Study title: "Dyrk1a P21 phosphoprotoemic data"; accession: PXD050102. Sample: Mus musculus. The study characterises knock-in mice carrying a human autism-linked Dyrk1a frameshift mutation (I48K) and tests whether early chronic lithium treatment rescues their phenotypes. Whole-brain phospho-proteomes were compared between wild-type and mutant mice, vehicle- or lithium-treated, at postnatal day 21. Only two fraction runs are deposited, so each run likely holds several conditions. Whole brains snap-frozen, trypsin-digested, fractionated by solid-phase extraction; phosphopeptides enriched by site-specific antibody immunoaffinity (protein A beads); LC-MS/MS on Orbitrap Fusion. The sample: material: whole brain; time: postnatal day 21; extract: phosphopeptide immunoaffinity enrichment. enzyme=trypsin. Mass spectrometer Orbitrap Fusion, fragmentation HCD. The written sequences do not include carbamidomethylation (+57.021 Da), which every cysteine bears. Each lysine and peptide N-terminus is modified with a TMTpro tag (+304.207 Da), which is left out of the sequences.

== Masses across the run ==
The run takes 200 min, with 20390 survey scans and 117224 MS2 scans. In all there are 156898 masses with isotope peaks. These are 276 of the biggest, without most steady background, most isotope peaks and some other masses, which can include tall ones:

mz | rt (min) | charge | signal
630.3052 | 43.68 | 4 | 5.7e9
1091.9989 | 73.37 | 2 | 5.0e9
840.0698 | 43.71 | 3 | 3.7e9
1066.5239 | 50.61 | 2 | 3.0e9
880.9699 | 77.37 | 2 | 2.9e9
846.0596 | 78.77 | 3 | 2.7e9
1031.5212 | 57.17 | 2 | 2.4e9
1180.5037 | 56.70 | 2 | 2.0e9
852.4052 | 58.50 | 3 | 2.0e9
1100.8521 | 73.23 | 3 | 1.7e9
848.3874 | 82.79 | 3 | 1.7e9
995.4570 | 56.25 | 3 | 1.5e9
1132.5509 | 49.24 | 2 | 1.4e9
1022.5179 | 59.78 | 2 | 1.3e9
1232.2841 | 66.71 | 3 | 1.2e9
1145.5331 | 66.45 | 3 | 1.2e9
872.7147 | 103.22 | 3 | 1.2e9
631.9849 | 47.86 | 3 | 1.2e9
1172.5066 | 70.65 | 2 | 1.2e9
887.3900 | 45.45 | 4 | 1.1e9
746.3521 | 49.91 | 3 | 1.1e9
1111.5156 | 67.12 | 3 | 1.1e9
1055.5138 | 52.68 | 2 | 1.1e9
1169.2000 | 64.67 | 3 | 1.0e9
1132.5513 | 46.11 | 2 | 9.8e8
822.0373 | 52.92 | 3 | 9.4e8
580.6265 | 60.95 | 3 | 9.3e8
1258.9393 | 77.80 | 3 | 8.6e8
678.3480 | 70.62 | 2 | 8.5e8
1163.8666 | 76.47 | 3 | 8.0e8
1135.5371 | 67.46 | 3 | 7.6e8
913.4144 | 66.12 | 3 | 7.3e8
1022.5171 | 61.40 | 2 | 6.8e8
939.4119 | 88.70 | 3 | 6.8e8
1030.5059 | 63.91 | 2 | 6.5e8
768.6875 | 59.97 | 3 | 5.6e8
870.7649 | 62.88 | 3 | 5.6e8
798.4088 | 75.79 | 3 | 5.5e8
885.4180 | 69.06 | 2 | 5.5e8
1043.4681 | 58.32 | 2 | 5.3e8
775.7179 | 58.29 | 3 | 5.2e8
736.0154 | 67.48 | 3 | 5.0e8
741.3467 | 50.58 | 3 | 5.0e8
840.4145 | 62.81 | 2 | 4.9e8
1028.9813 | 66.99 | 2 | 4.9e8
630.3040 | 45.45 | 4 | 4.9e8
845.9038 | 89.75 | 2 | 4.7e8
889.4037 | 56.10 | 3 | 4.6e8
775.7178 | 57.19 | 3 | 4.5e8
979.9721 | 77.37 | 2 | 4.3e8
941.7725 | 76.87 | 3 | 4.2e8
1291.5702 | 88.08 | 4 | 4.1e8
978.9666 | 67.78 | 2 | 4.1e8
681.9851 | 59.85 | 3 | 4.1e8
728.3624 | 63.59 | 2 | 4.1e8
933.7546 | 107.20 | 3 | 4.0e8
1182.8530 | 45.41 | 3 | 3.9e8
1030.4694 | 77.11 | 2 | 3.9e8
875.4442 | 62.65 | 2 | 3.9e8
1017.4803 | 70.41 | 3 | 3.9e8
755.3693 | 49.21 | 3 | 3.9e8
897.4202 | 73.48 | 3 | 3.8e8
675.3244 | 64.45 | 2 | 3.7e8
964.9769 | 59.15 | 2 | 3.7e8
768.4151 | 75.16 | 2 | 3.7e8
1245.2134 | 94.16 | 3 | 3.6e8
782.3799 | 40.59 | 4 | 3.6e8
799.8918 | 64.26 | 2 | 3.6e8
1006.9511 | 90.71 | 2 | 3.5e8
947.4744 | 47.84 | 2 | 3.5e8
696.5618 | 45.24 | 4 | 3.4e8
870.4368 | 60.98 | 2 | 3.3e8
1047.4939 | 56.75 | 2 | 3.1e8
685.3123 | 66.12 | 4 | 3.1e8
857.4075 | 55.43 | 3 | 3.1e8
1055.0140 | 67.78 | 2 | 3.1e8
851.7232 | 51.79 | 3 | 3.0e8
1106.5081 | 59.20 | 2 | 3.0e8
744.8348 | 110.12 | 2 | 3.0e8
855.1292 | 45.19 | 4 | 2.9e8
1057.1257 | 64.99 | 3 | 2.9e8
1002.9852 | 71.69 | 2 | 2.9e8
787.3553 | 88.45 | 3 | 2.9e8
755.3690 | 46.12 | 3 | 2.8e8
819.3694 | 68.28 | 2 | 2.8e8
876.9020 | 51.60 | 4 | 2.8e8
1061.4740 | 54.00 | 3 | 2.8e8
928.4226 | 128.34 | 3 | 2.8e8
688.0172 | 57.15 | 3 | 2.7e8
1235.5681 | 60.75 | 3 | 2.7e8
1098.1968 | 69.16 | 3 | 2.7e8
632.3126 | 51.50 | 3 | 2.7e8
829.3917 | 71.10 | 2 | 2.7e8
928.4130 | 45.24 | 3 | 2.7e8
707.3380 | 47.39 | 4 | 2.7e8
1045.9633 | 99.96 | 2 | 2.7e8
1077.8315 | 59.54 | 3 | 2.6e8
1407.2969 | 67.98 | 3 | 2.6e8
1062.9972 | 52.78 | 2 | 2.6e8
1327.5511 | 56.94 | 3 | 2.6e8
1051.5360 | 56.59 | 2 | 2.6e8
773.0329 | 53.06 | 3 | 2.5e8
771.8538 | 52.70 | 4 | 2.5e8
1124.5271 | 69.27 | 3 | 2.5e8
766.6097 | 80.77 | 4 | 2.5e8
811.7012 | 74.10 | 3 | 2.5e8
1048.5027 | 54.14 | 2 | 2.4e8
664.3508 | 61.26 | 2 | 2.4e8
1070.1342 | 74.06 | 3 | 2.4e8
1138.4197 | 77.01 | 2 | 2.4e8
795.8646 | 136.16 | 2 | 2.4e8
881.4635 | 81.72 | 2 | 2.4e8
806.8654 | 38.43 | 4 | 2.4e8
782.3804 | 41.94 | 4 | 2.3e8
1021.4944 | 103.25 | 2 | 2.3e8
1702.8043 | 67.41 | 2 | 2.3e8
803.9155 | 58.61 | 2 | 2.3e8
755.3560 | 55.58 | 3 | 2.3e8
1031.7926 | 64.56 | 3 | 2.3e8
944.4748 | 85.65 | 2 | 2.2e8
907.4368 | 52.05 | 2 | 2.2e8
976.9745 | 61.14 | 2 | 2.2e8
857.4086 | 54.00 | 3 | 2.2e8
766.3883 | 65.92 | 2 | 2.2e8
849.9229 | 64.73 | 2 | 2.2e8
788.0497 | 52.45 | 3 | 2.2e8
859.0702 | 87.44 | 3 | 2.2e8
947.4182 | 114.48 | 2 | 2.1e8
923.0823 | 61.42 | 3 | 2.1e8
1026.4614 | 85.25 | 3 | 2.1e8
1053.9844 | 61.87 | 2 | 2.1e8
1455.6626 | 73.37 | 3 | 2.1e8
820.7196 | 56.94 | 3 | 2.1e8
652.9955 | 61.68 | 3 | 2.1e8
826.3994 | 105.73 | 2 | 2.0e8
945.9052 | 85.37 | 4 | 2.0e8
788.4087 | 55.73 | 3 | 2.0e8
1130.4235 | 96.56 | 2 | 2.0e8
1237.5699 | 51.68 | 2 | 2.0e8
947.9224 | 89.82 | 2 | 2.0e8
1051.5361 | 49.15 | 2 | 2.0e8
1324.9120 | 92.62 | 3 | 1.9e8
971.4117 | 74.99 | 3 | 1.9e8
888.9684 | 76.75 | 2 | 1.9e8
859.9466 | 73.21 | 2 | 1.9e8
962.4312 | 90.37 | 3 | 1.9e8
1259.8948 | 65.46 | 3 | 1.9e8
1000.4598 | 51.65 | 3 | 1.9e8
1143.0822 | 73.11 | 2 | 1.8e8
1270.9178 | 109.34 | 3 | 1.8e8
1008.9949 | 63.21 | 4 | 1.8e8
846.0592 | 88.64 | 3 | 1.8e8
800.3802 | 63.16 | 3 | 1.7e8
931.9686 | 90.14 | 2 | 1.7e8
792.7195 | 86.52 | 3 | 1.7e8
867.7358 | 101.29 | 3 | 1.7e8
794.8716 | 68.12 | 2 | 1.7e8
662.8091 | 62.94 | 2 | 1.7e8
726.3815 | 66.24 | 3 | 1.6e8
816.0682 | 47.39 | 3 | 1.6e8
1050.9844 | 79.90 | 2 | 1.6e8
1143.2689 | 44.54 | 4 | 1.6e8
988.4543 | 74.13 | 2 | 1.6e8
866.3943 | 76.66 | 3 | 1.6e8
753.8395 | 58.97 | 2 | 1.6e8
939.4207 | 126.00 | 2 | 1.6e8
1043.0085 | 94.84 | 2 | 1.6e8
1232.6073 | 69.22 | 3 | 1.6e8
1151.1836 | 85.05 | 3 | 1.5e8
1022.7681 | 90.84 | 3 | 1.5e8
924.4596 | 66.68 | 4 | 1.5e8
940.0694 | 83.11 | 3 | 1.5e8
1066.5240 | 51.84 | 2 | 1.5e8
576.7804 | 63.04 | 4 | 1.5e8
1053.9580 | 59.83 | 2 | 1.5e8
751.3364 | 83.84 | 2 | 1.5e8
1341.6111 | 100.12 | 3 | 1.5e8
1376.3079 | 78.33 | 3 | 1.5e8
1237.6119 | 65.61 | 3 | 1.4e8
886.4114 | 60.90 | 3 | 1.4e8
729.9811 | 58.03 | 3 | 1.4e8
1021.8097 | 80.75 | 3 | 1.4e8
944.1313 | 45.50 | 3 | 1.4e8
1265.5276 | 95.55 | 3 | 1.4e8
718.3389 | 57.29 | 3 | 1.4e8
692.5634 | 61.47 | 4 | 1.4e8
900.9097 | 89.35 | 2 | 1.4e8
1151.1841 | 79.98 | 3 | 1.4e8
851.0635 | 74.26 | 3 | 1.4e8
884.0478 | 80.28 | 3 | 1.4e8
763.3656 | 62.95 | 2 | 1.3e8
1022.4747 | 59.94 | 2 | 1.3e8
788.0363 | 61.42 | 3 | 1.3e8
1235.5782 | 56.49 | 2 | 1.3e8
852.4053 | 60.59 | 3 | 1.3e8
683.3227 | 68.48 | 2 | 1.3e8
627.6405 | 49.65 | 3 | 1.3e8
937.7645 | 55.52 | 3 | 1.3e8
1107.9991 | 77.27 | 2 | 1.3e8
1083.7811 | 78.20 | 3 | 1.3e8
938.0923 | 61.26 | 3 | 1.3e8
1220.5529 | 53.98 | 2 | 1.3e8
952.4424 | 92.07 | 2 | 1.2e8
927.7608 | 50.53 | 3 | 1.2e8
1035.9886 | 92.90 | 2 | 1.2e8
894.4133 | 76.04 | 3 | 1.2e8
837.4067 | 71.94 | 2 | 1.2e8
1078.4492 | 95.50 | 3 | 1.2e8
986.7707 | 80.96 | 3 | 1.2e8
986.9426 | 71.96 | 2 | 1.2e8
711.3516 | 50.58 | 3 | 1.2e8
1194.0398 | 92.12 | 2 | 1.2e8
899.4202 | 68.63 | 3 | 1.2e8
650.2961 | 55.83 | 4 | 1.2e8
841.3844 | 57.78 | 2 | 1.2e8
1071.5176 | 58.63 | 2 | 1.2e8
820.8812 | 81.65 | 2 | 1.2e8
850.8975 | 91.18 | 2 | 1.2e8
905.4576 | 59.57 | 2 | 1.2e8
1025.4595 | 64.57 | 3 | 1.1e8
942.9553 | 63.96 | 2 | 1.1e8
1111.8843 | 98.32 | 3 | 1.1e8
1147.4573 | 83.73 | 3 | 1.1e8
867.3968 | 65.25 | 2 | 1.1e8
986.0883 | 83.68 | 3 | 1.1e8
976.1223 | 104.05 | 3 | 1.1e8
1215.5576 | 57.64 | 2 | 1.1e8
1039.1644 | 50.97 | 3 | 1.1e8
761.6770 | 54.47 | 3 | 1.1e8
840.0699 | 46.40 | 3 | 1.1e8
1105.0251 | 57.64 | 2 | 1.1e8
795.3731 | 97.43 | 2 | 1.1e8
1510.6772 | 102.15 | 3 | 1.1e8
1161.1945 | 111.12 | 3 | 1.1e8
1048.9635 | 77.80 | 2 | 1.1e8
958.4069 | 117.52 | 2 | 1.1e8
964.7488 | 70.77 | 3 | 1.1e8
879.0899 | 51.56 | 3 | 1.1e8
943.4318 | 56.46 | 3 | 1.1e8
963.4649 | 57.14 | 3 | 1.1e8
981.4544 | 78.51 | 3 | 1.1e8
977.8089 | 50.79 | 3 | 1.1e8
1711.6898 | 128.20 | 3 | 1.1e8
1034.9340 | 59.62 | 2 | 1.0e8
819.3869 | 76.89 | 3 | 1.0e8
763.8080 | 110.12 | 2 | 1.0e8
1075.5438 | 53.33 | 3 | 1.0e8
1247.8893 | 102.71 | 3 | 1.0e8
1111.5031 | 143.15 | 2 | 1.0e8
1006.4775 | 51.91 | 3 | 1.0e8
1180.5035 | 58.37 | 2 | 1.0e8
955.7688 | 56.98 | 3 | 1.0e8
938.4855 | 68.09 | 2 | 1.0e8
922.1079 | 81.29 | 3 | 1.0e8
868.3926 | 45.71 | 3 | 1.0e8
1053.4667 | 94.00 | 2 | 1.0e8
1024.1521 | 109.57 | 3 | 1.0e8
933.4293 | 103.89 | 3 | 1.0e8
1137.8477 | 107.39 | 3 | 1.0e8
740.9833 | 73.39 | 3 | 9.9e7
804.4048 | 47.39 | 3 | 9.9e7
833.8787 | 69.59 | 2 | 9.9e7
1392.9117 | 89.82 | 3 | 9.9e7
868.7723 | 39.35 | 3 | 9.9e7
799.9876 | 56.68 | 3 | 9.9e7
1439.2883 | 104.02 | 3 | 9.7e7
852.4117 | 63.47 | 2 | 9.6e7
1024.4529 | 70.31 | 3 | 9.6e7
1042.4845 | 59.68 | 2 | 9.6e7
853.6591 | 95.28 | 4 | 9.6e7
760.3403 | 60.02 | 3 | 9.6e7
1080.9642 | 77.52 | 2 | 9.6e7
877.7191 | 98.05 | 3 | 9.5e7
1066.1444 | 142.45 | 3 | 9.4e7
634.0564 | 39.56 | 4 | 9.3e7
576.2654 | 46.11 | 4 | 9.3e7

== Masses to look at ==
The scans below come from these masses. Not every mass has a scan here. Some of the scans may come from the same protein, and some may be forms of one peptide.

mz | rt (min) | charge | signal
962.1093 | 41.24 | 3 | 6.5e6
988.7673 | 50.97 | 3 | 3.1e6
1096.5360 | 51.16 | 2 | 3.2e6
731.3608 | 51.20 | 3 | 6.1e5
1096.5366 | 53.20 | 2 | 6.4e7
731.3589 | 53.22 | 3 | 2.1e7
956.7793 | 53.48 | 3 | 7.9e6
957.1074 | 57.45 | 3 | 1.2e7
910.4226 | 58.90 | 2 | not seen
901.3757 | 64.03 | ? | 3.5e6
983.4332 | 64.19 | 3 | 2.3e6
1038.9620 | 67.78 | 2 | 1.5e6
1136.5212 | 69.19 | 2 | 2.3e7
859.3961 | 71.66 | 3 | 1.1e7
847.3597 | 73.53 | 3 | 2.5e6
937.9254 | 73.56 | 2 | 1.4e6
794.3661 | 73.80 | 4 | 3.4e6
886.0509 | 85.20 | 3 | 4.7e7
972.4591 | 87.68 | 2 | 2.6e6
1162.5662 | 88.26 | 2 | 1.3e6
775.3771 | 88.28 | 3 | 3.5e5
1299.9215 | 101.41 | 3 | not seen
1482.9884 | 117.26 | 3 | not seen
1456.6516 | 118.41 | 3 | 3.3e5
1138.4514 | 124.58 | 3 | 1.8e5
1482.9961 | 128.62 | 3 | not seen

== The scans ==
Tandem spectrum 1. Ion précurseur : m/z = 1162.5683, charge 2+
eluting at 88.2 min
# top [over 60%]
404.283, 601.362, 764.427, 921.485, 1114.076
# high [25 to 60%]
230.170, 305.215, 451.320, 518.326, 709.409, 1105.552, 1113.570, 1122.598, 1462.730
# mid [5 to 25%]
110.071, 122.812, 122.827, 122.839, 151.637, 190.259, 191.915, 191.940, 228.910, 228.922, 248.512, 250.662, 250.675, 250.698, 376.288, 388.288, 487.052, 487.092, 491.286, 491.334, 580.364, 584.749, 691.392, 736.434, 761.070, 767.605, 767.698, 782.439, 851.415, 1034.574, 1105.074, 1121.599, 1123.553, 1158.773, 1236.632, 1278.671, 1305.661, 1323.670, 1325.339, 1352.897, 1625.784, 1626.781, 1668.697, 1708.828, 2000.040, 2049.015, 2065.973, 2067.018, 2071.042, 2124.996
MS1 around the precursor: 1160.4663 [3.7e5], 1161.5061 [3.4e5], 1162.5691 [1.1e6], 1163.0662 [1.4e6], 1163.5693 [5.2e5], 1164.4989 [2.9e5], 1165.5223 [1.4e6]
Interpretation: VNT(ph)YPEDSLPDEEK
Confidence: 0.99
From: Mitogen-activated protein kinase kinase kinase kinase 5 (Map4k5, Q8BPM2)
Ions assigned: 451.320 y1; 580.364 y2; 709.409 y3; 921.485 y5; 1034.574 y6; 1121.599 y7; 1236.632 y8; 1462.730 y10; 1625.784 y11; 404.283 b1; 518.326 b2; 691.392 y3-H2O; 1708.828 y12-H3PO4; 601.362 b3-H3PO4; 764.427 b4-H3PO4; 1105.552 b7-H3PO4; 1305.661 b9-H3PO4; 376.288 a1; 1113.570 prec-H3PO4²⁺; 305.215 intact tag; 1114.076 prec-H3PO4²⁺ iso1; 1122.598 y7 iso1; 1626.781 y11 iso1

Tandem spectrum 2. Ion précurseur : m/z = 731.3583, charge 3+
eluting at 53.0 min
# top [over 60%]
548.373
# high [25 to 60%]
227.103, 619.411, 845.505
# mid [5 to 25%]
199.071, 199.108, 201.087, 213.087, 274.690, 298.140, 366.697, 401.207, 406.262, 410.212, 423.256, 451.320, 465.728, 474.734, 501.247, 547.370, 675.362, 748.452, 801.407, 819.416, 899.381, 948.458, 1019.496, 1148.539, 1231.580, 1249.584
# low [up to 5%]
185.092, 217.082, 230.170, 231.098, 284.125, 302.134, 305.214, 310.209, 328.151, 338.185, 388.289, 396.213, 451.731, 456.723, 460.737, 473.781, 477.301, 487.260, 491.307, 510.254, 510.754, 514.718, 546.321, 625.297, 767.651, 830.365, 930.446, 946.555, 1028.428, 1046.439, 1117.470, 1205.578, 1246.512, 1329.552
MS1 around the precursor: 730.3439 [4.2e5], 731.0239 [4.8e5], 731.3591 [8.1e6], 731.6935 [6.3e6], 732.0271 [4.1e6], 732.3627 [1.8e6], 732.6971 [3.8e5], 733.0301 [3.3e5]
Interpretation: TAS(ph)EGSEAETPEAPK
Confidence: 0.99
From: La-related protein 7 (Larp7, Q05CL8)
Ions assigned: 451.320 y1; 548.373 y2; 274.690 y2²⁺; 619.411 y3; 310.209 y3²⁺; 748.452 y4; 845.505 y5; 423.256 y5²⁺; 946.555 y6; 473.781 y6²⁺; 406.262 b1; 477.301 b2; 830.365 b5; 1046.439 b7; 1117.470 b8; 1246.512 b9; 546.321 b3-H3PO4; 675.362 b4-H3PO4; 819.416 b6-H3PO4; 899.381 b6-H2O; 948.458 b7-H3PO4; 1028.428 b7-H2O; 1019.496 b8-H3PO4; 1148.539 b9-H3PO4; 1249.584 b10-H3PO4; 1329.552 b10-H2O; 199.071 int SE-H2O; 199.108 int TP; 201.087 int EA; 213.087 int ET-H2O; 217.082 int SE; 227.103 int PE; 231.098 int ET; 284.125 int AET-H2O; 298.140 int PEA; 302.134 int AET; 328.151 int ETP; 305.214 intact tag

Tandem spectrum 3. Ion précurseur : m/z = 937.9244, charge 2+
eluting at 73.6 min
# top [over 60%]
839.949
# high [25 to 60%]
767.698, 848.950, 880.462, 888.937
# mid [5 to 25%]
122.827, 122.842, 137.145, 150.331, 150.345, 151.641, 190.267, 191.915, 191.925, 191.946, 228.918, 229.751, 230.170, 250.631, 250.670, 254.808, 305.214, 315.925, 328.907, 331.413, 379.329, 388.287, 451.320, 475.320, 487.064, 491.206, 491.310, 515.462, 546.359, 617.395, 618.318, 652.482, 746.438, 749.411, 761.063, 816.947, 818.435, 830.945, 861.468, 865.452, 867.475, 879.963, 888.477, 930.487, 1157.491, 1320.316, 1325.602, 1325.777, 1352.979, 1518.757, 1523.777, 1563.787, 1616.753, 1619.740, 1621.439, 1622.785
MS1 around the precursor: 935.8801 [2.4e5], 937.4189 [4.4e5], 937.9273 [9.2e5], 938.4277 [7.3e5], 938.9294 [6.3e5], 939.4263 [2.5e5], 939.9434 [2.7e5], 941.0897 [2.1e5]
Interpretation: GLAAEDS(ph)GGDS(ph)K
Confidence: 0.99
From: N-alpha-acetyltransferase 10 (Naa10, Q9QY36)
Ions assigned: 451.320 y1; 618.318 y2; 475.320 b2; 546.359 b3; 617.395 b4; 746.438 b5; 861.468 b6; 749.411 y5-H3PO4; 930.487 b7-H3PO4; 888.937 prec-H3PO4²⁺; 305.214 intact tag

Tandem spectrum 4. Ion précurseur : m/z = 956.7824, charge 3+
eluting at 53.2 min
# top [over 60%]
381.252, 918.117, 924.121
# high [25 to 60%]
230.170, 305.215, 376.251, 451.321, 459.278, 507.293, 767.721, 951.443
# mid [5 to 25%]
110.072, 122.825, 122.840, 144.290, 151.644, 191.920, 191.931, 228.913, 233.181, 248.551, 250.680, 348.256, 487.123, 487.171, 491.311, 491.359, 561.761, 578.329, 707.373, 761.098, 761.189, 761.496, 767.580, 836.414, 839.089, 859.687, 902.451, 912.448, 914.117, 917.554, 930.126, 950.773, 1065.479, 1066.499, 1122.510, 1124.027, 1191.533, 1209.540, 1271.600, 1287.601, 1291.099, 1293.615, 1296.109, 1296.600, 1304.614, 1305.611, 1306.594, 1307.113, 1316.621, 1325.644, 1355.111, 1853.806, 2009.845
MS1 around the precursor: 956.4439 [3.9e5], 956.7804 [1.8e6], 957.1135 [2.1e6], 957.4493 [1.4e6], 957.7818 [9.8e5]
Interpretation: AMAEEDNGSIGEETDSS(ph)PGRK
Confidence: 0.90
Could also be: AMAEEDNGSIGEETDS(ph)SPGRK 0.05
Localization is not certain.
From: Stromal interaction molecule 1 (Stim1, P70302)
Ions assigned (top candidate): 451.321 y1; 761.496 y4; 381.252 y4²⁺; 376.251 b1; 507.293 b2; 578.329 b3; 707.373 b4; 836.414 b5; 951.443 b6; 1065.479 b7; 1122.510 b8; 1209.540 b9; 1853.806 b15; 917.554 y6-H3PO4; 459.278 y6-H3PO4²⁺; 1191.533 b9-H2O; 1304.614 b10-H2O; 2009.845 b17-H3PO4; 348.256 a1; 924.121 prec-H3PO4³⁺; 950.773 prec-H2O³⁺; 305.215 intact tag

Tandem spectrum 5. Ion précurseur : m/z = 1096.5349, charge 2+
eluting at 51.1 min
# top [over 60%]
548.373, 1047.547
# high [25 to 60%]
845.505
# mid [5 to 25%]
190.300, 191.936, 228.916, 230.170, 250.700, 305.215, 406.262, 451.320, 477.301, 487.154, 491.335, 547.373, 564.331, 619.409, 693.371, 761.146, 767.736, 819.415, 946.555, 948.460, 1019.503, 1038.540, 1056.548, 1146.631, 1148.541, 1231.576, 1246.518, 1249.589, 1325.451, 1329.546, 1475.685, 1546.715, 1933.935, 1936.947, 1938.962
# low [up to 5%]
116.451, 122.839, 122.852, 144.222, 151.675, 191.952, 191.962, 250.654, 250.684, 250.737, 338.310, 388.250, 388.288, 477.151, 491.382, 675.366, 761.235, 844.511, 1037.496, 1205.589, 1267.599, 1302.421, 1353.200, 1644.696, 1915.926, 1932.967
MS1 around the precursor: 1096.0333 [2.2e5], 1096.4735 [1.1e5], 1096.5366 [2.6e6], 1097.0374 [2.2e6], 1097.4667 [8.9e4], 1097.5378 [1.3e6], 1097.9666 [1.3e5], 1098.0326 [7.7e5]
Same neutral mass as scan 2, in a different charge state, but 2 min earlier. A modification may sit on another residue here, which would move the fragments between the two sites. Recurring here: that scan's b1, b2, b9, y1, y2, y3, y5 and y6.
Interpretation: TASEGS(ph)EAETPEAPK
Confidence: 0.99
From: La-related protein 7 (Larp7, Q05CL8)
Ions assigned: 451.320 y1; 548.373 y2; 619.409 y3; 845.505 y5; 946.555 y6; 1146.631 y8; 406.262 b1; 477.301 b2; 564.331 b3; 693.371 b4; 1246.518 b9; 1644.696 b13; 675.366 b4-H2O; 819.415 b6-H3PO4; 948.460 b7-H3PO4; 1019.503 b8-H3PO4; 1148.541 b9-H3PO4; 1249.589 b10-H3PO4; 1329.546 b10-H2O; 1475.685 b12-H3PO4; 1546.715 b13-H3PO4; 1047.547 prec-H3PO4²⁺; 305.215 intact tag

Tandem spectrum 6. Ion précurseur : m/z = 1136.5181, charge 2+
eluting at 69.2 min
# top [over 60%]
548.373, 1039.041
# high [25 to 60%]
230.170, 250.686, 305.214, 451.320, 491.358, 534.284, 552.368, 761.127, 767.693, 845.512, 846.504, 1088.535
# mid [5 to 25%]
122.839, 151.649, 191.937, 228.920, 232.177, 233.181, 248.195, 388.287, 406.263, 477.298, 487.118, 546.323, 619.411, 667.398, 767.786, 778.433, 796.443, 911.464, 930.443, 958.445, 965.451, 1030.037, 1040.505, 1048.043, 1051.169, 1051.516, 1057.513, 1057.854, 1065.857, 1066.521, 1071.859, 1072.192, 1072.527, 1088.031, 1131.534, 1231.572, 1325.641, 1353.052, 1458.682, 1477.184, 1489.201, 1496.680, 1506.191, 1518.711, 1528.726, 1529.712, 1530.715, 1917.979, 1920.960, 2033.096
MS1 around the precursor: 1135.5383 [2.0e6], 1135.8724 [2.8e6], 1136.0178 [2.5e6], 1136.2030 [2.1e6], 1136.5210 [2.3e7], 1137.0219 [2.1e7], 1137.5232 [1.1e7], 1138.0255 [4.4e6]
Against scan 5, the neutral mass is about 79.97 Da heavier. Recurring here: scan 5's b1, b2, y1, y2, y3 and y5.
Interpretation: TAS(ph)EGSEAET(ph)PEAPK
Confidence: 0.55
Could also be: TAS(ph)EGS(ph)EAETPEAPK 0.35
Localization is not certain.
From: La-related protein 7 (Larp7, Q05CL8)
Ions assigned (top candidate): 451.320 y1; 548.373 y2; 619.411 y3; 845.512 y5; 406.263 b1; 477.298 b2; 546.323 b3-H3PO4; 305.214 intact tag

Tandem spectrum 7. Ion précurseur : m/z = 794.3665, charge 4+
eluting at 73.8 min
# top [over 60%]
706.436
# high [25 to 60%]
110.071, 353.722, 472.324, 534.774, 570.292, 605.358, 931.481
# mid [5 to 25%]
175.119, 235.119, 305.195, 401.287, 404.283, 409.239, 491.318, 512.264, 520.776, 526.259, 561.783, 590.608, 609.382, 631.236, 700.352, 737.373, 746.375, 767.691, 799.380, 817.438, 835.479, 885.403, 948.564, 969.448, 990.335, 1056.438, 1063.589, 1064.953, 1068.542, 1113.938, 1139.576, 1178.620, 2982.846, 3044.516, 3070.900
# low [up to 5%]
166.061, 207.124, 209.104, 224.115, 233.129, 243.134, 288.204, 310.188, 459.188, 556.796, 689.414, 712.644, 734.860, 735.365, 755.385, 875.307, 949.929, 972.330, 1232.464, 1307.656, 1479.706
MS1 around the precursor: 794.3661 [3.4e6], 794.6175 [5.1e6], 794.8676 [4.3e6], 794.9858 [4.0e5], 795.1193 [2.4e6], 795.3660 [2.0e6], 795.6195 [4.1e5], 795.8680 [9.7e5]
Interpretation: VSNPDNHAPYS(ph)EGDEDDLEPHAIIR
Confidence: 0.99
From: Mitogen-activated protein kinase kinase kinase kinase 5 (Map4k5, Q8BPM2)
Ions assigned: 175.119 y1; 288.204 y2; 401.287 y3; 472.324 y4; 609.382 y5; 305.195 y5²⁺; 706.436 y6; 353.722 y6²⁺; 835.479 y7; 948.564 y8; 1063.589 y9; 1178.620 y10; 1307.656 y11; 1479.706 y13; 404.283 b1; 491.318 b2; 605.358 b3; 817.438 b5; 931.481 b6; 1068.542 b7; 534.774 b7²⁺; 1139.576 b8; 570.292 b8²⁺; 700.352 b10²⁺; 1056.438 b16²⁺; 1113.938 b17²⁺; 689.414 y6-NH3; 409.239 y7-H2O²⁺; 969.448 y17-H3PO4²⁺; 526.259 b7-NH3²⁺; 561.783 b8-NH3²⁺; 734.860 b11-H3PO4²⁺; 799.380 b12-H3PO4²⁺; 885.403 b14-H3PO4²⁺; 949.929 b15-H3PO4²⁺; 1064.953 b17-H3PO4²⁺; 207.124 int PH-CO; 209.104 int HA; 235.119 int PH; 243.134 int LE; 110.071 immonium H; 735.365 b11-H3PO4²⁺ iso1

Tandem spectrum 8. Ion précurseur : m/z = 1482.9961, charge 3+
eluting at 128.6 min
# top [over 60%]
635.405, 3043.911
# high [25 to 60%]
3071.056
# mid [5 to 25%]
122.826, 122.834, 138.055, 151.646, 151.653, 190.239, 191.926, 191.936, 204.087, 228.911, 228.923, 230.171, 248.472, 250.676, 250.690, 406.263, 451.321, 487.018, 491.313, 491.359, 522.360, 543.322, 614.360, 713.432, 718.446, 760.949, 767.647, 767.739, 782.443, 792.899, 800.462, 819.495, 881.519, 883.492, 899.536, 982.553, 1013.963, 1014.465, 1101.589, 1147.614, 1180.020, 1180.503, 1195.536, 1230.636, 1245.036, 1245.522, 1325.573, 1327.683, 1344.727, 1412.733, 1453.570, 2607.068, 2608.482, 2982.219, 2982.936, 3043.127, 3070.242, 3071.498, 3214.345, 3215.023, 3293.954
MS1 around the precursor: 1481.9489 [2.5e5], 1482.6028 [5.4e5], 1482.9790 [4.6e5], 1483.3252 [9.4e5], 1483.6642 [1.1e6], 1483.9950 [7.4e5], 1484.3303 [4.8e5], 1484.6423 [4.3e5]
Interpretation: THAVSVSDEIS(ph)GDET(ph)DDYAEIIDEEDTYTM(ox)PSK
Confidence: 0.50
Could also be: THAVSVSDEIS(ph)GDETDDY(ph)AEIIDEEDTYTM(ox)PSK 0.30; other 0.20
Localization is not certain.
From: Isoform 7 of Focal adhesion kinase 1 (Ptk2, P34152-7)
Ions assigned (top candidate): 451.321 y1; 635.405 y3; 782.443 y4; 883.492 y5; 1147.614 y7; 406.263 b1; 543.322 b2; 614.360 b3; 713.432 b4; 800.462 b5; 899.536 b6; 1101.589 b8; 1230.636 b9; 718.446 y4-CH4SO; 819.495 y5-CH4SO; 982.553 y6-CH4SO; 1327.683 y9-CH4SO; 881.519 b6-H2O; 1412.733 b11-H3PO4; 792.899 b13-H3PO4²⁺; 1180.020 b19-H3PO4²⁺

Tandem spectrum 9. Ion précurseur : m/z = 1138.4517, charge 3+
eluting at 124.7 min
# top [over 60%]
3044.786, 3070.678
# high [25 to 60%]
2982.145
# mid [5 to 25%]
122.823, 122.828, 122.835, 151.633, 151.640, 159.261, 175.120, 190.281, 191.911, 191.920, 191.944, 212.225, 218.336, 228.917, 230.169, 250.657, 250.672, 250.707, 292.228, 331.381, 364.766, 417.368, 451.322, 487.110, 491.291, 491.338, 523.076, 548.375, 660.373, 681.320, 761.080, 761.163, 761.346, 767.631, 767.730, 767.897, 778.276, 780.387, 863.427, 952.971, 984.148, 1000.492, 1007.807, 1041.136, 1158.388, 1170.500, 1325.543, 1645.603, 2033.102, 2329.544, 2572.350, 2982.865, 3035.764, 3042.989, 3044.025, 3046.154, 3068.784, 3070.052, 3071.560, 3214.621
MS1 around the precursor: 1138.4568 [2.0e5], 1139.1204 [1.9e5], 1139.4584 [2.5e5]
Interpretation: unknown

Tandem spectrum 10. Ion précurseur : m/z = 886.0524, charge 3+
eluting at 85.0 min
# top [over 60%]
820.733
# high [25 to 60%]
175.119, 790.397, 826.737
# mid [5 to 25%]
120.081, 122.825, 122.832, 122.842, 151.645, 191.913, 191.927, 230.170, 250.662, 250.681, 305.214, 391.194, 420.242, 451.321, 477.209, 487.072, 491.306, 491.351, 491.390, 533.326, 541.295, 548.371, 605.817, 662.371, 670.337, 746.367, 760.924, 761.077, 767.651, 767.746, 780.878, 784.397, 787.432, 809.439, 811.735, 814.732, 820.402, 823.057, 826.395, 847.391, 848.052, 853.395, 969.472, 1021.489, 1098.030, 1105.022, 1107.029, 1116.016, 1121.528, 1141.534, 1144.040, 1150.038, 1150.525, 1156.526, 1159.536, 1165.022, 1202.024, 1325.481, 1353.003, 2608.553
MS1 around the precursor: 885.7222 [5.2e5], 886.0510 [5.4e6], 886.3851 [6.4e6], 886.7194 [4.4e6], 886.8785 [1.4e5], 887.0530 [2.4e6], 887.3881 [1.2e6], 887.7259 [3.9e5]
Interpretation: DLEFCS(ph)T(ph)EEEKETDR
Confidence: 0.99
From: La-related protein 7 (Larp7, Q05CL8)
Ions assigned: 175.119 y1; 391.194 y3; 541.295 y6²⁺; 605.817 y7²⁺; 670.337 y8²⁺; 420.242 b1; 533.326 b2; 662.371 b3; 809.439 b4; 969.472 b5; 853.395 prec-H3PO4³⁺; 120.081 immonium F; 305.214 intact tag

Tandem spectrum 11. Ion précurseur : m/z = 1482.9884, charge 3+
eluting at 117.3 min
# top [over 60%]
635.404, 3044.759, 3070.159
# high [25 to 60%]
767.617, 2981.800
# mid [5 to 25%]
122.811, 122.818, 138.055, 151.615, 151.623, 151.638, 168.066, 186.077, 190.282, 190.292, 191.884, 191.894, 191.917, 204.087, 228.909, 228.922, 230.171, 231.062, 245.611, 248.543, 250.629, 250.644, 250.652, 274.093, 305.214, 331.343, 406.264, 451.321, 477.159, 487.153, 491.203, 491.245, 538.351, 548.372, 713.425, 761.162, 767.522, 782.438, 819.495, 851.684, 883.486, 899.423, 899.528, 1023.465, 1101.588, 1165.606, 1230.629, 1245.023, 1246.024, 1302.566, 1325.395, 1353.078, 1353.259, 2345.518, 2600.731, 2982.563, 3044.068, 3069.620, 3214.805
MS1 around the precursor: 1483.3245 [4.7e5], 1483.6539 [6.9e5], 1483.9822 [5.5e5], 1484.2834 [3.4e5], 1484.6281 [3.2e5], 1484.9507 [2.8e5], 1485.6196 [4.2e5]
Interpretation: THAVSVSDEIS(ph)GDET(ph)DDYAEIIDEEDTYTM(ox)PSK
Confidence: 0.15
Could also be: THAVSVSDEIS(ph)GDETDDY(ph)AEIIDEEDTYTM(ox)PSK 0.15; THAVSVSDEIS(ph)GDETDDYAEIIDEEDTY(ph)TM(ox)PSK 0.10; THAVSVSDEIS(ph)GDETDDYAEIIDEEDT(ph)YTM(ox)PSK 0.10; other 0.50
Localization is not certain.
From: Isoform 7 of Focal adhesion kinase 1 (Ptk2, P34152-7), if the peptide is right
Ions assigned (top candidate): 451.321 y1; 538.351 y2; 635.404 y3; 782.438 y4; 883.486 y5; 406.264 b1; 713.425 b4; 899.528 b6; 1101.588 b8; 1230.629 b9; 819.495 y5-CH4SO; 305.214 intact tag

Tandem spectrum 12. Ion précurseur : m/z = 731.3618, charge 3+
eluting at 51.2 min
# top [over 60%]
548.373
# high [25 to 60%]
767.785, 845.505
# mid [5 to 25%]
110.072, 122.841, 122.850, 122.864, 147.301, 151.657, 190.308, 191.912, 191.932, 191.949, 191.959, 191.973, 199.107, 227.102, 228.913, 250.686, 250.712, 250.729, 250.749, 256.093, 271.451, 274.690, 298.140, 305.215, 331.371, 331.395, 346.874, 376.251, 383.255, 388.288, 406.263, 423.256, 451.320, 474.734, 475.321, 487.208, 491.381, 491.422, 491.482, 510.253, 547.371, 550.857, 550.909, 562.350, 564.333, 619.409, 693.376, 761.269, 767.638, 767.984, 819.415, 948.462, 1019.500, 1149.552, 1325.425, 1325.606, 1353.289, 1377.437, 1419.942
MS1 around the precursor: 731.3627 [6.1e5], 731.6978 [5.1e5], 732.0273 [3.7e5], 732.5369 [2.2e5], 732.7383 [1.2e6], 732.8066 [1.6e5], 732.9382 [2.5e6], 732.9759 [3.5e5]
The same neutral mass as scan 5, at another charge and at about the same time. Recurring here: scan 5's b1, b3, b4, y1, y2, y3 and y5.
Interpretation: TASEGS(ph)EAETPEAPK
Confidence: 0.99
From: La-related protein 7 (Larp7, Q05CL8)
Ions assigned: 451.320 y1; 548.373 y2; 274.690 y2²⁺; 619.409 y3; 845.505 y5; 423.256 y5²⁺; 406.263 b1; 564.333 b3; 693.376 b4; 819.415 b6-H3PO4; 948.462 b7-H3PO4; 1019.500 b8-H3PO4; 298.140 int PEA; 305.215 intact tag

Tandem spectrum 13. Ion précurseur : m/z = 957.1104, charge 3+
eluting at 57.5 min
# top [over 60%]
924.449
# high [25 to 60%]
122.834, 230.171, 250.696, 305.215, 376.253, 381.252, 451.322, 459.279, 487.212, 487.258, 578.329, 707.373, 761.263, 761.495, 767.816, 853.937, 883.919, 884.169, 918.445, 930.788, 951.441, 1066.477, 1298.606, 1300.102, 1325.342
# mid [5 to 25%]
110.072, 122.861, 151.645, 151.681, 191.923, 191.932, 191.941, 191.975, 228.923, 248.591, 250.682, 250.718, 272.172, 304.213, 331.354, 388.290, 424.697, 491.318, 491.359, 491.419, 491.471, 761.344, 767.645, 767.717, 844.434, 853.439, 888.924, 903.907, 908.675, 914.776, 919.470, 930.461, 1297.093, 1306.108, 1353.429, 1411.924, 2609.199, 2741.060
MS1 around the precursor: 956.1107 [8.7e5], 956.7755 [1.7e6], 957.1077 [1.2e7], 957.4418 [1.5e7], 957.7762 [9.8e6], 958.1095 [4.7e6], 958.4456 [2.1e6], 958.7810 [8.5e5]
Interpretation: AMAEEDN(deam)GS(ph)IGEETDSSPGRK
Confidence: 0.40
Could also be: AMAEEDNGSIGEETDSS(ph)PGRK as its M+1 isotope 0.40; AMAEEDNGSIGEETDS(ph)SPGRK as its M+1 isotope 0.05
From: Stromal interaction molecule 1 (Stim1, P70302)
Ions assigned (top candidate): 451.322 y1; 304.213 y2²⁺; 761.495 y4; 381.252 y4²⁺; 376.253 b1; 578.329 b3; 707.373 b4; 951.441 b6; 1066.477 b7; 459.279 y6-H2O²⁺; 853.439 y14-H3PO4²⁺; 924.449 prec-H3PO4³⁺; 305.215 intact tag; 853.937 y14-H3PO4²⁺ iso1

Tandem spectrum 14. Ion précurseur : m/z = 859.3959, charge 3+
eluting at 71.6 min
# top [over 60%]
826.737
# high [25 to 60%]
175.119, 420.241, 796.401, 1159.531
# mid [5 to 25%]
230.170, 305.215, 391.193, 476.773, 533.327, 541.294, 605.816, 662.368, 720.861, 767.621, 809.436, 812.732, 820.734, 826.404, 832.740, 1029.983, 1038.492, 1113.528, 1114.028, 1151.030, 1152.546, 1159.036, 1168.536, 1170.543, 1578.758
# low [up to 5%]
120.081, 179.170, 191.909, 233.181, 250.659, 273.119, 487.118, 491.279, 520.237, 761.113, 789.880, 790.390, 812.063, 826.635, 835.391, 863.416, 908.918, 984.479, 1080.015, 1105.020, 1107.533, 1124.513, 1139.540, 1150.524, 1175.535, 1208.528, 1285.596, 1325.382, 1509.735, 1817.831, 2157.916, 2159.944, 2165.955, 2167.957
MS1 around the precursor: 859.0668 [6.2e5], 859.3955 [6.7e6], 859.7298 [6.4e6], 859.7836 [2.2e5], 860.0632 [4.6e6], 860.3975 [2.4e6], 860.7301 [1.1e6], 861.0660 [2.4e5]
Relative to scan 10, this peptide measures about 79.97 Da lighter. The peaks in common include that scan's b1, b2, b3, b4, y1, y3, y6²⁺ and y7²⁺.
Interpretation: DLEFCS(ph)TEEEKETDR
Confidence: 0.98
From: La-related protein 7 (Larp7, Q05CL8)
Ions assigned: 175.119 y1; 391.193 y3; 520.237 y4; 476.773 y5²⁺; 541.294 y6²⁺; 605.816 y7²⁺; 720.861 y9²⁺; 420.241 b1; 533.327 b2; 662.368 b3; 809.436 b4; 273.119 y2-NH3; 1509.735 y10-H3PO4; 835.391 y11-H3PO4²⁺; 908.918 y12-H3PO4²⁺; 1029.983 y14-H3PO4²⁺; 1038.492 b6-H3PO4; 1139.540 b7-H3PO4; 2167.957 b12-H2O; 1152.546 b14-H3PO4²⁺; 826.737 prec-H3PO4³⁺; 120.081 immonium F; 305.215 intact tag

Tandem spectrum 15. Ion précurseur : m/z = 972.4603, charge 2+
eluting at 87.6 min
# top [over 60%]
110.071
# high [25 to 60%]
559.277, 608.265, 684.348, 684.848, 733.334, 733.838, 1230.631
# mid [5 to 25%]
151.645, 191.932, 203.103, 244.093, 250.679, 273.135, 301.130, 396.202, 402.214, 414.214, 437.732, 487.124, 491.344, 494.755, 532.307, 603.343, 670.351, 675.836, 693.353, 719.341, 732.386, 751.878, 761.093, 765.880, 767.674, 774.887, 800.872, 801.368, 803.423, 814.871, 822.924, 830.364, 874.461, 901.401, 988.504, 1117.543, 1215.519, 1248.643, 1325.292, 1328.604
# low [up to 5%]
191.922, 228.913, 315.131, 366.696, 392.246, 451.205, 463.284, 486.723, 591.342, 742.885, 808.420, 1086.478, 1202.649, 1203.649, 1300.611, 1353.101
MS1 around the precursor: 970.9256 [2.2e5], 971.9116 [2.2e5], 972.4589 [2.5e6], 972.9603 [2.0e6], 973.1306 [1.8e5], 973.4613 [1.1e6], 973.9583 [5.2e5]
Interpretation: SAS(ph)AEAANEIHYIPS
Confidence: 0.99
From: Astrotactin-1 (Astn1, Q61137)
Ions assigned: 203.103 y2; 392.246 b1; 463.284 b2; 830.364 b5; 901.401 b6; 1086.478 b8; 1215.519 b9; 1328.604 b10; 733.334 b11²⁺; 814.871 b12²⁺; 532.307 b3-H3PO4; 603.343 b4-H3PO4; 732.386 b5-H3PO4; 803.423 b6-H3PO4; 874.461 b7-H3PO4; 988.504 b8-H3PO4; 1117.543 b9-H3PO4; 1230.631 b10-H3PO4; 684.348 b11-H3PO4²⁺; 765.880 b12-H3PO4²⁺; 1300.611 a10; 244.093 int NE; 273.135 int HY-CO; 301.130 int HY; 315.131 int ANE; 414.214 int IHY; 110.071 immonium H; 684.848 b11-H3PO4²⁺ iso1; 733.838 b11²⁺ iso1

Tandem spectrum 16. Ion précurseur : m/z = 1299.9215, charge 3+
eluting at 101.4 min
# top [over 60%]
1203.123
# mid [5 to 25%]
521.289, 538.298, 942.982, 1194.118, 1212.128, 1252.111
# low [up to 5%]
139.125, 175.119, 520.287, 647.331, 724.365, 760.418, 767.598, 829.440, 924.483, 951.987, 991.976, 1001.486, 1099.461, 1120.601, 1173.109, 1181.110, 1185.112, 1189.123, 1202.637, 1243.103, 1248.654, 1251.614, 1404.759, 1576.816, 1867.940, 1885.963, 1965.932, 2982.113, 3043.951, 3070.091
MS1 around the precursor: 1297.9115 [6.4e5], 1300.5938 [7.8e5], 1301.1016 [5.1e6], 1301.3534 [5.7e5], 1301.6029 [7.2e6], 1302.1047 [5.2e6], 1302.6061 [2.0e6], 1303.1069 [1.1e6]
Interpretation: TDS(ph)DVFVPYGFLYSRSDPTEQPS(ph)GLGPQM(ox)AR
Confidence: 0.20
Could also be: TDS(ph)DVFVPYGFLYSRS(ph)DPTEQPSGLGPQM(ox)AR 0.05; TDS(ph)DVFVPYGFLYS(ph)RSDPTEQPSGLGPQM(ox)AR 0.05; other 0.70
Localization is not certain.
From: Fucosyltransferase (FUT4, Q91V20), if the peptide is right
Ions assigned (top candidate): 175.119 y1; 521.289 b2

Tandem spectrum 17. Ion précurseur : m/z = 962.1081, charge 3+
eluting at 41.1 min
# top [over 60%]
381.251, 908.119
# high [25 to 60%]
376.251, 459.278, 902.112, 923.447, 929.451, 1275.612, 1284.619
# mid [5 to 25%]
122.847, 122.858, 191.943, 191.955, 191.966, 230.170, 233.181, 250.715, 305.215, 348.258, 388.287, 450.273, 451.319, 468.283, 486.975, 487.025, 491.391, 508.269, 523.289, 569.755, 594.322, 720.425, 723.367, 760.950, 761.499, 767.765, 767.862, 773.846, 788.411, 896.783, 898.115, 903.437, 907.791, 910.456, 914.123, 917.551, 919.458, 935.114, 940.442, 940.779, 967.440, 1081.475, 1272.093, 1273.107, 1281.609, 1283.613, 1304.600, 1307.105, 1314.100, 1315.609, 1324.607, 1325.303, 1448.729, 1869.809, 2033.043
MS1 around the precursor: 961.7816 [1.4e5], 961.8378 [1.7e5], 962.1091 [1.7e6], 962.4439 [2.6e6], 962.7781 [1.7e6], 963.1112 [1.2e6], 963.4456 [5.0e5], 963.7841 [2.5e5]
Against scan 4, the neutral mass is about 15.98 Da heavier. Shared peaks include scan 4's b1, y1, y4 and y4²⁺. Moved by the same mass: that scan's b4 to 723.367, b6 to 967.440, b7 to 1081.475, b15 to 1869.809.
Interpretation: AM(ox)AEEDNGSIGEETDSS(ph)PGRK
Confidence: 0.90
Could also be: AM(ox)AEEDNGSIGEETDS(ph)SPGRK 0.10
Localization is not certain.
From: Stromal interaction molecule 1 (Stim1, P70302)
Ions assigned (top candidate): 451.319 y1; 761.499 y4; 381.251 y4²⁺; 508.269 y6²⁺; 773.846 y11²⁺; 376.251 b1; 523.289 b2; 594.322 b3; 723.367 b4; 967.440 b6; 1081.475 b7; 1869.809 b15; 917.551 y6-H3PO4; 459.278 y6-H3PO4²⁺; 1448.729 y11-H3PO4; 910.456 y15-H3PO4²⁺; 788.411 b5-CH4SO; 903.437 b6-CH4SO; 348.258 a1; 929.451 prec-H3PO4³⁺; 940.779 prec-CH4SO³⁺; 305.215 intact tag

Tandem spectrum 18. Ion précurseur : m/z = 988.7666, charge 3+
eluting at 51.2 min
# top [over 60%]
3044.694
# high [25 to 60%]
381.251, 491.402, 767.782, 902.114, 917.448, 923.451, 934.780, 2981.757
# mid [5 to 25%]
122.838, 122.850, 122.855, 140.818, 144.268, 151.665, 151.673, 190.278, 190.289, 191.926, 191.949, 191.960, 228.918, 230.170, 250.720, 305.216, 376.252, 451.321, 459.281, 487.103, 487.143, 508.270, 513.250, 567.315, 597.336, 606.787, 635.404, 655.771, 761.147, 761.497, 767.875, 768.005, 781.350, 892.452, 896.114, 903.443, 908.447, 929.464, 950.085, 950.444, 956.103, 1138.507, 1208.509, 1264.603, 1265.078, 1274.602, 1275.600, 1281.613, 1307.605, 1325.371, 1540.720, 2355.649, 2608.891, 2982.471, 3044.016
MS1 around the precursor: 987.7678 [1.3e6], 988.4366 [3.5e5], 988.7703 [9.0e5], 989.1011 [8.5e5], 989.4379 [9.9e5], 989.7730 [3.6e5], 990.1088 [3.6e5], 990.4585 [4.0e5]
Relative to scan 17, this peptide measures about 79.98 Da heavier. Shared peaks include that scan's b1, y1, y4, y4²⁺ and y6²⁺.
Interpretation: AM(ox)AEEDNGS(ph)IGEETDSS(ph)PGRK
Confidence: 0.75
Could also be: AM(ox)AEEDNGSIGEET(ph)DSS(ph)PGRK 0.10; AM(ox)AEEDNGS(ph)IGEETDS(ph)SPGRK 0.05
Localization is not certain.
From: Stromal interaction molecule 1 (Stim1, P70302)
Ions assigned (top candidate): 451.321 y1; 761.497 y4; 381.251 y4²⁺; 508.270 y6²⁺; 376.252 b1; 1138.507 b8; 459.281 y6-H3PO4²⁺; 567.315 y8-H3PO4²⁺; 950.444 y15-H3PO4²⁺; 903.443 b6-CH4SO; 1208.509 b20-H3PO4²⁺; 956.103 prec-H3PO4³⁺; 305.216 intact tag

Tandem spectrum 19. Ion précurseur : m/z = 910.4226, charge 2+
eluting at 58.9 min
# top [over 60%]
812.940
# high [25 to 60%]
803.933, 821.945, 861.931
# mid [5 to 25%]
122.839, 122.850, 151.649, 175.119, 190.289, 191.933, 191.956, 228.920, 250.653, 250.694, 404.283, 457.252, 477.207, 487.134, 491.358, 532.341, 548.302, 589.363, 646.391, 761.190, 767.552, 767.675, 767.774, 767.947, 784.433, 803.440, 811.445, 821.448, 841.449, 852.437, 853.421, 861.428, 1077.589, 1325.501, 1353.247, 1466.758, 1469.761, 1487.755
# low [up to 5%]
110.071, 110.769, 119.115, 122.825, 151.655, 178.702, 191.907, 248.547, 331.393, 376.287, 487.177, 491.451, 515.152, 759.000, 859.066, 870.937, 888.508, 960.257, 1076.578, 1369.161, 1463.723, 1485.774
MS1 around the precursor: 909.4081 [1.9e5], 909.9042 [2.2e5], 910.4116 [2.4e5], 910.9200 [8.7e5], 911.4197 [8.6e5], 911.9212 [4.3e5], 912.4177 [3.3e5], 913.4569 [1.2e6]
Interpretation: VQGHNS(ph)S(ph)GTLSIR
Confidence: 0.55
Could also be: VQGHNSS(ph)GTLS(ph)IR 0.10; VQGHNS(ph)SGTLS(ph)IR 0.10; VQGHNS(ph)SGT(ph)LSIR 0.05; other 0.20
Localization is not certain.
From: Astrotactin-1 (Astn1, Q61137), if the peptide is right
Ions assigned (top candidate): 175.119 y1; 646.391 y6; 404.283 b1; 532.341 b2; 589.363 b3; 376.287 a1; 110.071 immonium H

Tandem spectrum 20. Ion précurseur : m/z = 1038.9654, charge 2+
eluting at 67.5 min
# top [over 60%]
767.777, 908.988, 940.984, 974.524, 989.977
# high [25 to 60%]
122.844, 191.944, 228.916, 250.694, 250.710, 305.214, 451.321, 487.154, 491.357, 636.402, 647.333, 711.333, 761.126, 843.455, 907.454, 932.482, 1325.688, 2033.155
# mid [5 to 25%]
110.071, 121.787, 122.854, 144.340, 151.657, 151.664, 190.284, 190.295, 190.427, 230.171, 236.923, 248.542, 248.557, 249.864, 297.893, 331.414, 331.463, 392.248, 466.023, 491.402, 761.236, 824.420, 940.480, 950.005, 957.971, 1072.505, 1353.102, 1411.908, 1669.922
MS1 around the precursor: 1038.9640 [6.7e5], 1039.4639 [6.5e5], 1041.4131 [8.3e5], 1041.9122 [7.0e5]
Interpretation: SGM(ox)DLT(ph)PGS(ph)DNAK
Confidence: 0.99
From: Astrotactin-1 (Astn1, Q61137)
Ions assigned: 451.321 y1; 636.402 y3; 1072.505 y7; 392.248 b1; 711.333 b4; 824.420 b5; 974.524 y7-H3PO4; 647.333 b4-CH4SO; 907.454 b6-H3PO4; 989.977 prec-H3PO4²⁺; 305.214 intact tag

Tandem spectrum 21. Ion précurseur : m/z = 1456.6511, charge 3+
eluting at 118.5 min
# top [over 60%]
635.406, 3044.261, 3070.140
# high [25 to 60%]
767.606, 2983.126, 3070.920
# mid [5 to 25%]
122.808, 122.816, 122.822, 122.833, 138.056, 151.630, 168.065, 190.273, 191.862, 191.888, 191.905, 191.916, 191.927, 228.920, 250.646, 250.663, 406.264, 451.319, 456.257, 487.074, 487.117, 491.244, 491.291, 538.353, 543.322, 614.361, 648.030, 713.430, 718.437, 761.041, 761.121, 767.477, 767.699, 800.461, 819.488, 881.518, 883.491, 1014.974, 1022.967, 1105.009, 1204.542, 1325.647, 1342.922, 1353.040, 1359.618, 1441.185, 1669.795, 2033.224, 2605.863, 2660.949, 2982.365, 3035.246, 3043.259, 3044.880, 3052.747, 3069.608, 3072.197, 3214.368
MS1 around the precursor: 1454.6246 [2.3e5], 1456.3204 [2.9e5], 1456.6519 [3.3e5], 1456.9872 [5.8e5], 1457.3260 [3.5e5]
Interpretation: THAVSVS(ph)DEISGDETDDYAEIIDEEDTYTM(ox)PSK as its M+1 isotope
Confidence: 0.40
Could also be: THAVSVSDEIS(ph)GDETDDYAEIIDEEDTYTM(ox)PSK as its M+1 isotope 0.30; THAVSVSDEISGDET(ph)DDYAEIIDEEDTYTM(ox)PSK as its M+1 isotope 0.15
Localization is not certain.
From: Isoform 7 of Focal adhesion kinase 1 (Ptk2, P34152-7)
Ions assigned (top candidate): 451.319 y1; 538.353 y2; 635.406 y3; 883.491 y5; 406.264 b1; 543.322 b2; 614.361 b3; 713.430 b4; 800.461 b5; 819.488 y5-CH4SO; 881.518 b6-H2O; 1022.967 b17-H3PO4²⁺; 1204.542 b20-H3PO4²⁺

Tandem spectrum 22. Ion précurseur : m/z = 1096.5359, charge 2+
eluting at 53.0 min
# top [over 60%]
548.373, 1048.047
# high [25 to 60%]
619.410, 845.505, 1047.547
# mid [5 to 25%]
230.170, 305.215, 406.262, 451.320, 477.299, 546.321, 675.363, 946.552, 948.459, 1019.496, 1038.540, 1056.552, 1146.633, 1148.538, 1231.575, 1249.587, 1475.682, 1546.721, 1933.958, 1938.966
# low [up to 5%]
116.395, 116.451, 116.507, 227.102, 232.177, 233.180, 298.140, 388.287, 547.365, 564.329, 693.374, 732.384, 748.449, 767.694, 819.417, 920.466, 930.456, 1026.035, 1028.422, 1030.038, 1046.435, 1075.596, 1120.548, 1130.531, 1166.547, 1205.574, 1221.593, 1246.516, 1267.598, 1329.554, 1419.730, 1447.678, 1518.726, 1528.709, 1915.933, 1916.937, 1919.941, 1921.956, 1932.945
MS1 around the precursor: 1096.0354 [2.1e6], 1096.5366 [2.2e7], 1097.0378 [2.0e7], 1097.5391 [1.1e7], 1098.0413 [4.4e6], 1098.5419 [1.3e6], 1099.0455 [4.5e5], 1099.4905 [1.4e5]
Same precursor as scan 5, but 2 min later. A modification may sit on another residue here, which would move the fragments between the two sites. Shared peaks include that scan's b2, b9, y1, y2, y3, y5, y6 and y8.
Interpretation: TAS(ph)EGSEAETPEAPK
Confidence: 0.75
Could also be: TASEGS(ph)EAETPEAPK 0.20
Localization is not certain.
From: La-related protein 7 (Larp7, Q05CL8)
Ions assigned (top candidate): 451.320 y1; 548.373 y2; 619.410 y3; 748.449 y4; 845.505 y5; 946.552 y6; 1075.596 y7; 1146.633 y8; 1419.730 y11; 406.262 b1; 477.299 b2; 1046.435 b7; 1246.516 b9; 546.321 b3-H3PO4; 675.363 b4-H3PO4; 732.384 b5-H3PO4; 819.417 b6-H3PO4; 948.459 b7-H3PO4; 1028.422 b7-H2O; 1019.496 b8-H3PO4; 1148.538 b9-H3PO4; 1249.587 b10-H3PO4; 1329.554 b10-H2O; 1475.682 b12-H3PO4; 1546.721 b13-H3PO4; 1047.547 prec-H3PO4²⁺; 227.102 int PE; 298.140 int PEA; 305.215 intact tag; 1048.047 prec-H3PO4²⁺ iso1

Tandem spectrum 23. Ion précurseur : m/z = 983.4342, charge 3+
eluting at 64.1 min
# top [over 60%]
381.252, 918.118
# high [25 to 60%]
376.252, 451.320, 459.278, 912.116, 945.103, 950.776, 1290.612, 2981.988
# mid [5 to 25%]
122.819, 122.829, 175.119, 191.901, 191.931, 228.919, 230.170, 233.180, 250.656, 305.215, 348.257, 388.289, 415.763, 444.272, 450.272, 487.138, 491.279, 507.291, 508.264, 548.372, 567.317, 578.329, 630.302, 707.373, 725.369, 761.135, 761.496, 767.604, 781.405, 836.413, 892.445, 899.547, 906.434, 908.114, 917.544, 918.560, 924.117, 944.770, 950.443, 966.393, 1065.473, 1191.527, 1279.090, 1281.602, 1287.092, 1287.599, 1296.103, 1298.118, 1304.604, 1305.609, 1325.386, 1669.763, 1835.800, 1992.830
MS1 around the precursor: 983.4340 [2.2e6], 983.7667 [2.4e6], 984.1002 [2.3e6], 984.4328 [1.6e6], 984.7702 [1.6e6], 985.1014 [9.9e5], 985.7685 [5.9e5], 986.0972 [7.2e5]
Against scan 4, this peptide measures about 79.96 Da heavier. Recurring here: that scan's b1, b2, b3, b4, b5, y1, y4 and y4²⁺.
Interpretation: AMAEEDNGS(ph)IGEETDSS(ph)PGRK
Confidence: 0.98
From: Stromal interaction molecule 1 (Stim1, P70302)
Ions assigned: 451.320 y1; 761.496 y4; 381.252 y4²⁺; 508.264 y6²⁺; 376.252 b1; 507.291 b2; 578.329 b3; 707.373 b4; 836.413 b5; 415.763 y5-H3PO4²⁺; 917.544 y6-H3PO4; 459.278 y6-H3PO4²⁺; 567.317 y8-H3PO4²⁺; 781.405 y12-H3PO4²⁺; 950.443 y15-H3PO4²⁺; 1191.527 b9-H3PO4; 1304.604 b10-H3PO4; 1835.800 b15-H3PO4; 348.257 a1; 950.776 prec-H3PO4³⁺; 305.215 intact tag; 1305.609 b10-H3PO4 iso1

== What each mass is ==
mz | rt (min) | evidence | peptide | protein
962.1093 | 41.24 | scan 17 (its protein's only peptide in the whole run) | AM(ox)AEEDNGSIGEETDSS(ph)PGRK (site uncertain) | Stim1 (rests on one peptide)
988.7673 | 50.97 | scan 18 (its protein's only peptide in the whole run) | AM(ox)AEEDNGS(ph)IGEETDSS(ph)PGRK (site uncertain) | Stim1 (rests on one peptide)
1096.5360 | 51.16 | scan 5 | TASEGS(ph)EAETPEAPK | Larp7
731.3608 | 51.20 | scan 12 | TASEGS(ph)EAETPEAPK | Larp7
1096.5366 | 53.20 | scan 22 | TAS(ph)EGSEAETPEAPK (site uncertain) | Larp7
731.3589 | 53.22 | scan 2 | TAS(ph)EGSEAETPEAPK | Larp7
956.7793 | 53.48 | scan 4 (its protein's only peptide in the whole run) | AMAEEDNGSIGEETDSS(ph)PGRK (site uncertain) | Stim1 (rests on one peptide)
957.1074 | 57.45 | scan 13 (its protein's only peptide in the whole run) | AMAEEDN(deam)GS(ph)IGEETDSSPGRK (modification uncertain) | Stim1 (rests on one peptide)
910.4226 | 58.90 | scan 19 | VQGHNS(ph)S(ph)GTLSIR (uncertain) | Astn1, if the peptide is right
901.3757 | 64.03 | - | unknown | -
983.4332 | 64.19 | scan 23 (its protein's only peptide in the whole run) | AMAEEDNGS(ph)IGEETDSS(ph)PGRK | Stim1 (rests on one peptide)
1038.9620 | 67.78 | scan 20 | SGM(ox)DLT(ph)PGS(ph)DNAK | Astn1
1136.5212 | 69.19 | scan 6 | TAS(ph)EGSEAET(ph)PEAPK (site uncertain) | Larp7
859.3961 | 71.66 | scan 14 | DLEFCS(ph)TEEEKETDR | Larp7
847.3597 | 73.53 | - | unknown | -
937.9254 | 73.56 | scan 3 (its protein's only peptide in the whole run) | GLAAEDS(ph)GGDS(ph)K | Naa10 (rests on one peptide)
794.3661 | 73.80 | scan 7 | VSNPDNHAPYS(ph)EGDEDDLEPHAIIR | Map4k5
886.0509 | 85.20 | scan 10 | DLEFCS(ph)T(ph)EEEKETDR | Larp7
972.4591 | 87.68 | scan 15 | SAS(ph)AEAANEIHYIPS | Astn1
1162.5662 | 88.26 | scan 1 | VNT(ph)YPEDSLPDEEK | Map4k5
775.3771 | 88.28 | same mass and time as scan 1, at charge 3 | VNT(ph)YPEDSLPDEEK | Map4k5
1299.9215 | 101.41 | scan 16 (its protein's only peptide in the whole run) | TDS(ph)DVFVPYGFLYSRSDPTEQPS(ph)GLGPQM(ox)AR (only a guess) | FUT4, if the peptide is right (rests on one peptide)
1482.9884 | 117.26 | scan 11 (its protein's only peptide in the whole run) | THAVSVSDEIS(ph)GDET(ph)DDYAEIIDEEDTYTM(ox)PSK (only a guess) | Ptk2, if the peptide is right (rests on one peptide)
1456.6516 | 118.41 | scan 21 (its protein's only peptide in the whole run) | THAVSVS(ph)DEISGDETDDYAEIIDEEDTYTM(ox)PSK as its M+1 isotope (site uncertain) | Ptk2 (rests on one peptide)
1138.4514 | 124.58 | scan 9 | unknown | -
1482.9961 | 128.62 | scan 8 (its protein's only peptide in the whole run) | THAVSVSDEIS(ph)GDET(ph)DDYAEIIDEEDTYTM(ox)PSK (site uncertain) | Ptk2 (rests on one peptide)

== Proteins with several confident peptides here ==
- Scans 1 and 7: 2 peptides of Mitogen-activated protein kinase kinase kinase kinase 5 (Map4k5, Q8BPM2). These scans cover residues 294-318 and 398-411 of its 847 residues.
- Scans 2, 5, 6, 10, 12, 14 and 22: 2 peptides of La-related protein 7 (Larp7, Q05CL8). These scans cover residues 251-265 and 329-343 of its 570 residues.
- Scans 15 and 20: 2 peptides of Astrotactin-1 (Astn1, Q61137). These scans cover residues 192-206 and 282-294 of its 1302 residues. Scan 19 may belong here too.